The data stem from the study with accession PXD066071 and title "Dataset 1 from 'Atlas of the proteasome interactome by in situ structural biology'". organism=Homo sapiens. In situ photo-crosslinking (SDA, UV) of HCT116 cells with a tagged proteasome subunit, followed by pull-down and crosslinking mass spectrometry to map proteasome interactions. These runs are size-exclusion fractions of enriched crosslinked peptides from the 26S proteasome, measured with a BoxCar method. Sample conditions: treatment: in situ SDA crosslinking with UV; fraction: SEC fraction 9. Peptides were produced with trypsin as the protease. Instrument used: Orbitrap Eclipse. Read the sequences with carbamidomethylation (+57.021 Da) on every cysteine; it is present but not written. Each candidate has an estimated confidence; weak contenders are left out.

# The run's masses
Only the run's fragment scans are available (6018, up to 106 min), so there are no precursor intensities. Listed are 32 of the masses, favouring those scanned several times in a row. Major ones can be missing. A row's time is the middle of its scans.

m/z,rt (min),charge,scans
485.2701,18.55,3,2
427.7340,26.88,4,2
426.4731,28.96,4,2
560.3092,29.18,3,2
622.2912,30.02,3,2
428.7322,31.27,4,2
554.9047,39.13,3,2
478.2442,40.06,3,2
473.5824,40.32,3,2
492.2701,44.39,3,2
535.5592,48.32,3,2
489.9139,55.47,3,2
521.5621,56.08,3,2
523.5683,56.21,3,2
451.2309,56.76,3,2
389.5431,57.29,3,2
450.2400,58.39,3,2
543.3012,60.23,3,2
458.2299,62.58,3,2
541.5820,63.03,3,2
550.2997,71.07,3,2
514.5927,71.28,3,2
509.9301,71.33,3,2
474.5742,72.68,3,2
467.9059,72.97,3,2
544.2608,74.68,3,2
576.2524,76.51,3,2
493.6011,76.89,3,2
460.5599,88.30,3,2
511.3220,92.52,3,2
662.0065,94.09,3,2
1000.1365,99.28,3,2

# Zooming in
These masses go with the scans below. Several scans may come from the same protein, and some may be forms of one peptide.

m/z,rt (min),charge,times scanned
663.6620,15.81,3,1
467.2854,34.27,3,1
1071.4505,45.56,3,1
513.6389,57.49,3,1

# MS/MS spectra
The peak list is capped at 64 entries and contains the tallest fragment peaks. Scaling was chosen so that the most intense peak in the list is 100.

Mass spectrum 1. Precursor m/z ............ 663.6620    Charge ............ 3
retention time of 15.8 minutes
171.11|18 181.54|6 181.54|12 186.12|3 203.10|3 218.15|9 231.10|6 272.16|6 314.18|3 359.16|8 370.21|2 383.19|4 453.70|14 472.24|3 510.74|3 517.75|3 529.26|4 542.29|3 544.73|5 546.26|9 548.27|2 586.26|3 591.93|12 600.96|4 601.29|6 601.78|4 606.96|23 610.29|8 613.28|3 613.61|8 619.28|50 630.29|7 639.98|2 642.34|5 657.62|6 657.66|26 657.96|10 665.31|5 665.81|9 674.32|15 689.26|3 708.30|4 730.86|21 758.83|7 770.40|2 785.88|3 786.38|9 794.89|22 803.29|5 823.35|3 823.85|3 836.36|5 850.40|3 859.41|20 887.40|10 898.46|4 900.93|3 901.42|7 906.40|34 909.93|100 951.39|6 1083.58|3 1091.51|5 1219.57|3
Interpreted peaks:
171.11 b2
186.12 int GK
203.10 int TE-CO
218.15 y2
231.10 int TE
272.16 b3
314.18 int QGK
359.16 int TEQ
370.21 int QLQ
383.19 b4-H2O
453.70 y9++
472.24 int TEQL
517.75 y10++
529.26 b5
542.29 b10++
546.26 y11++
548.27 y6
601.29 y12-H2O++
601.78 y12-NH3++
606.96 y17+++
610.29 y12++
639.98 y18+++
642.34 b6
657.66 p-H2O+++
665.31 y13-H2O++
665.81 y13-NH3++
674.32 y13++
708.30 y7
730.86 y14++
770.40 b7
785.88 y15-H2O++
786.38 y15-NH3++
794.89 y15++
850.40 y16-H2O++
859.41 y16++
898.46 b8
900.93 y17-H2O++
901.42 y17-NH3++
906.40 y9
909.93 y17++
1083.58 b10
1091.51 y11
1219.57 y12
Ranked matches:
1. AVTEQLQQGKPTCASGDAK | secure
Source protein: Nischarin (NISCH, Q9Y2I1)

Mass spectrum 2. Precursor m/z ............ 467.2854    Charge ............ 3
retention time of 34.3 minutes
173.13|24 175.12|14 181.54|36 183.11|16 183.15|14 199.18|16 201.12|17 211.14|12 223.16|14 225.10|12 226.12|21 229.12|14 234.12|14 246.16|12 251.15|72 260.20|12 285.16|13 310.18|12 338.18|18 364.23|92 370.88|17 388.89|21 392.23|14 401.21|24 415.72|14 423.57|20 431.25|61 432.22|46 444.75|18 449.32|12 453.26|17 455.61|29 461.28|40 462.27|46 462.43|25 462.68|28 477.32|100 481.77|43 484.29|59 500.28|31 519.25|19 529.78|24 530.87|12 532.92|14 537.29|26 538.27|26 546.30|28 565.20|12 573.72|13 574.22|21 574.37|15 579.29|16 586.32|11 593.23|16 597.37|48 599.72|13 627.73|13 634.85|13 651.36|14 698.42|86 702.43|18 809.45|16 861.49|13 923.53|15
Interpreted peaks:
173.13 int LS-CO
183.11 int LS-H2O
183.15 int IP-CO
201.12 int LS
211.14 int IP
223.16 a2
225.10 int SH
226.12 int PQ
251.15 b2
260.20 y2
338.18 int LSH
364.23 b3
449.32 a4
453.26 y8-H2O++
461.28 p-H2O+++
462.27 y8++
477.32 b4
484.29 y4
574.37 b5
597.37 y5
698.42 y6
702.43 b6
809.45 y7-NH3
923.53 y8
Ranked matches:
1. LHLIPQTLSHLK | secure
Source protein: Cytoplasmic dynein 1 heavy chain 1 (DYNC1H1, Q14204)

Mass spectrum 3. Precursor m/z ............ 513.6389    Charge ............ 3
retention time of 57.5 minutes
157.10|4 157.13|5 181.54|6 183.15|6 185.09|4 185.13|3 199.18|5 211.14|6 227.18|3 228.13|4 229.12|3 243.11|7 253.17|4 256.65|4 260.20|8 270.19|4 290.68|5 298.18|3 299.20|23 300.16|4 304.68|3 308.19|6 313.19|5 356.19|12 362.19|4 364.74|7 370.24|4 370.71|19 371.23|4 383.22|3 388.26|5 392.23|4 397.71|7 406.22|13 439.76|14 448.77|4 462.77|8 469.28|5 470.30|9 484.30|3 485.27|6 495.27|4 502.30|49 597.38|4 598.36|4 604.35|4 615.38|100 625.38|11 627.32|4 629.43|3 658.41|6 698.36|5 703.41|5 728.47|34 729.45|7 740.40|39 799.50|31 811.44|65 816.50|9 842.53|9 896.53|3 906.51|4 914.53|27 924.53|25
Interpreted peaks:
157.13 int AL-CO
185.13 int AL
199.18 int LL-CO
227.18 int LL
228.13 int NL
229.12 int LD
243.11 int QN
253.17 b2-NH3
256.65 b4++
260.20 y2
270.19 b2
300.16 int LDA
304.68 b5-NH3++
308.19 y5++
313.19 b5++
356.19 int QNL
362.19 b6-NH3++
364.74 y6++
370.24 y3-H2O
370.71 b6++
371.23 y3-NH3
388.26 y3
397.71 b7-NH3++
406.22 b7++
462.77 b8++
469.28 int LLNQ
485.27 y4-NH3
495.27 b4-NH3
502.30 y4
597.38 a5
598.36 y5-NH3
615.38 y5
625.38 b5
728.47 y6
740.40 b6
799.50 y7
811.44 b7
896.53 a8
906.51 b8-H2O
914.53 y8
924.53 b8
Ranked matches:
1. LRQNLDALLNQLK | secure
Source protein: Cytoplasmic dynein 1 heavy chain 1 (DYNC1H1, Q14204)

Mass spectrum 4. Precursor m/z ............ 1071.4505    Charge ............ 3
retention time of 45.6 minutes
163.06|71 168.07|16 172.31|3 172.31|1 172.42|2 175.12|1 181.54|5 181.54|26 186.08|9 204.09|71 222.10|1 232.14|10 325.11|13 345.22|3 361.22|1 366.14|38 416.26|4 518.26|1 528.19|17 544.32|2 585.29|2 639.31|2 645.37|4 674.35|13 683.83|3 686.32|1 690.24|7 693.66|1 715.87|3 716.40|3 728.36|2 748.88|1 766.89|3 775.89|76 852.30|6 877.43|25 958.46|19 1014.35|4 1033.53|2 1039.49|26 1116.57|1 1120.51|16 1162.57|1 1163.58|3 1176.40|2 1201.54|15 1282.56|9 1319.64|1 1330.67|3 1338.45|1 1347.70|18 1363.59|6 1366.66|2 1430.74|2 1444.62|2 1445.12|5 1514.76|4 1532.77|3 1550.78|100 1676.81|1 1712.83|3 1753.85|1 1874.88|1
Interpreted peaks:
168.07 ox HexNAc-2H2O
175.12 y1
186.08 ox HexNAc-H2O
204.09 ox HexNAc
232.14 y2
345.22 y3
366.14 ox HexHexNAc
416.26 y4
518.26 b5
528.19 ox Hex2HexNAc
544.32 y5
585.29 Y2+++
639.31 Y3+++
645.37 y6
674.35 Y0++
686.32 b7-NH3
716.40 y7
775.89 Y1++
877.43 Y2++
958.46 Y3++
1039.49 Y4++
1116.57 b11
1120.51 Y5++
1163.58 y11
1347.70 Y0
1550.78 Y1
1753.85 Y2
Ranked matches:
1. ALGFEN[+1864.6342]ATQALGR | probable
Source protein: Galectin-3-binding protein (LGALS3BP, Q08380)

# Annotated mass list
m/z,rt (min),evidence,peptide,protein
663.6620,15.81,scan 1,AVTEQLQQGKPTCASGDAK,NISCH
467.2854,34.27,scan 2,LHLIPQTLSHLK,DYNC1H1
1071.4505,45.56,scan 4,ALGFEN[+1864.6342]ATQALGR,LGALS3BP
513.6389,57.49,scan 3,LRQNLDALLNQLK,DYNC1H1

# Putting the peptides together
- Scans 2 and 3: 2 peptides of Cytoplasmic dynein 1 heavy chain 1 (DYNC1H1, Q14204). These scans cover residues 1359-1371 and 4388-4399 of its 4646 residues.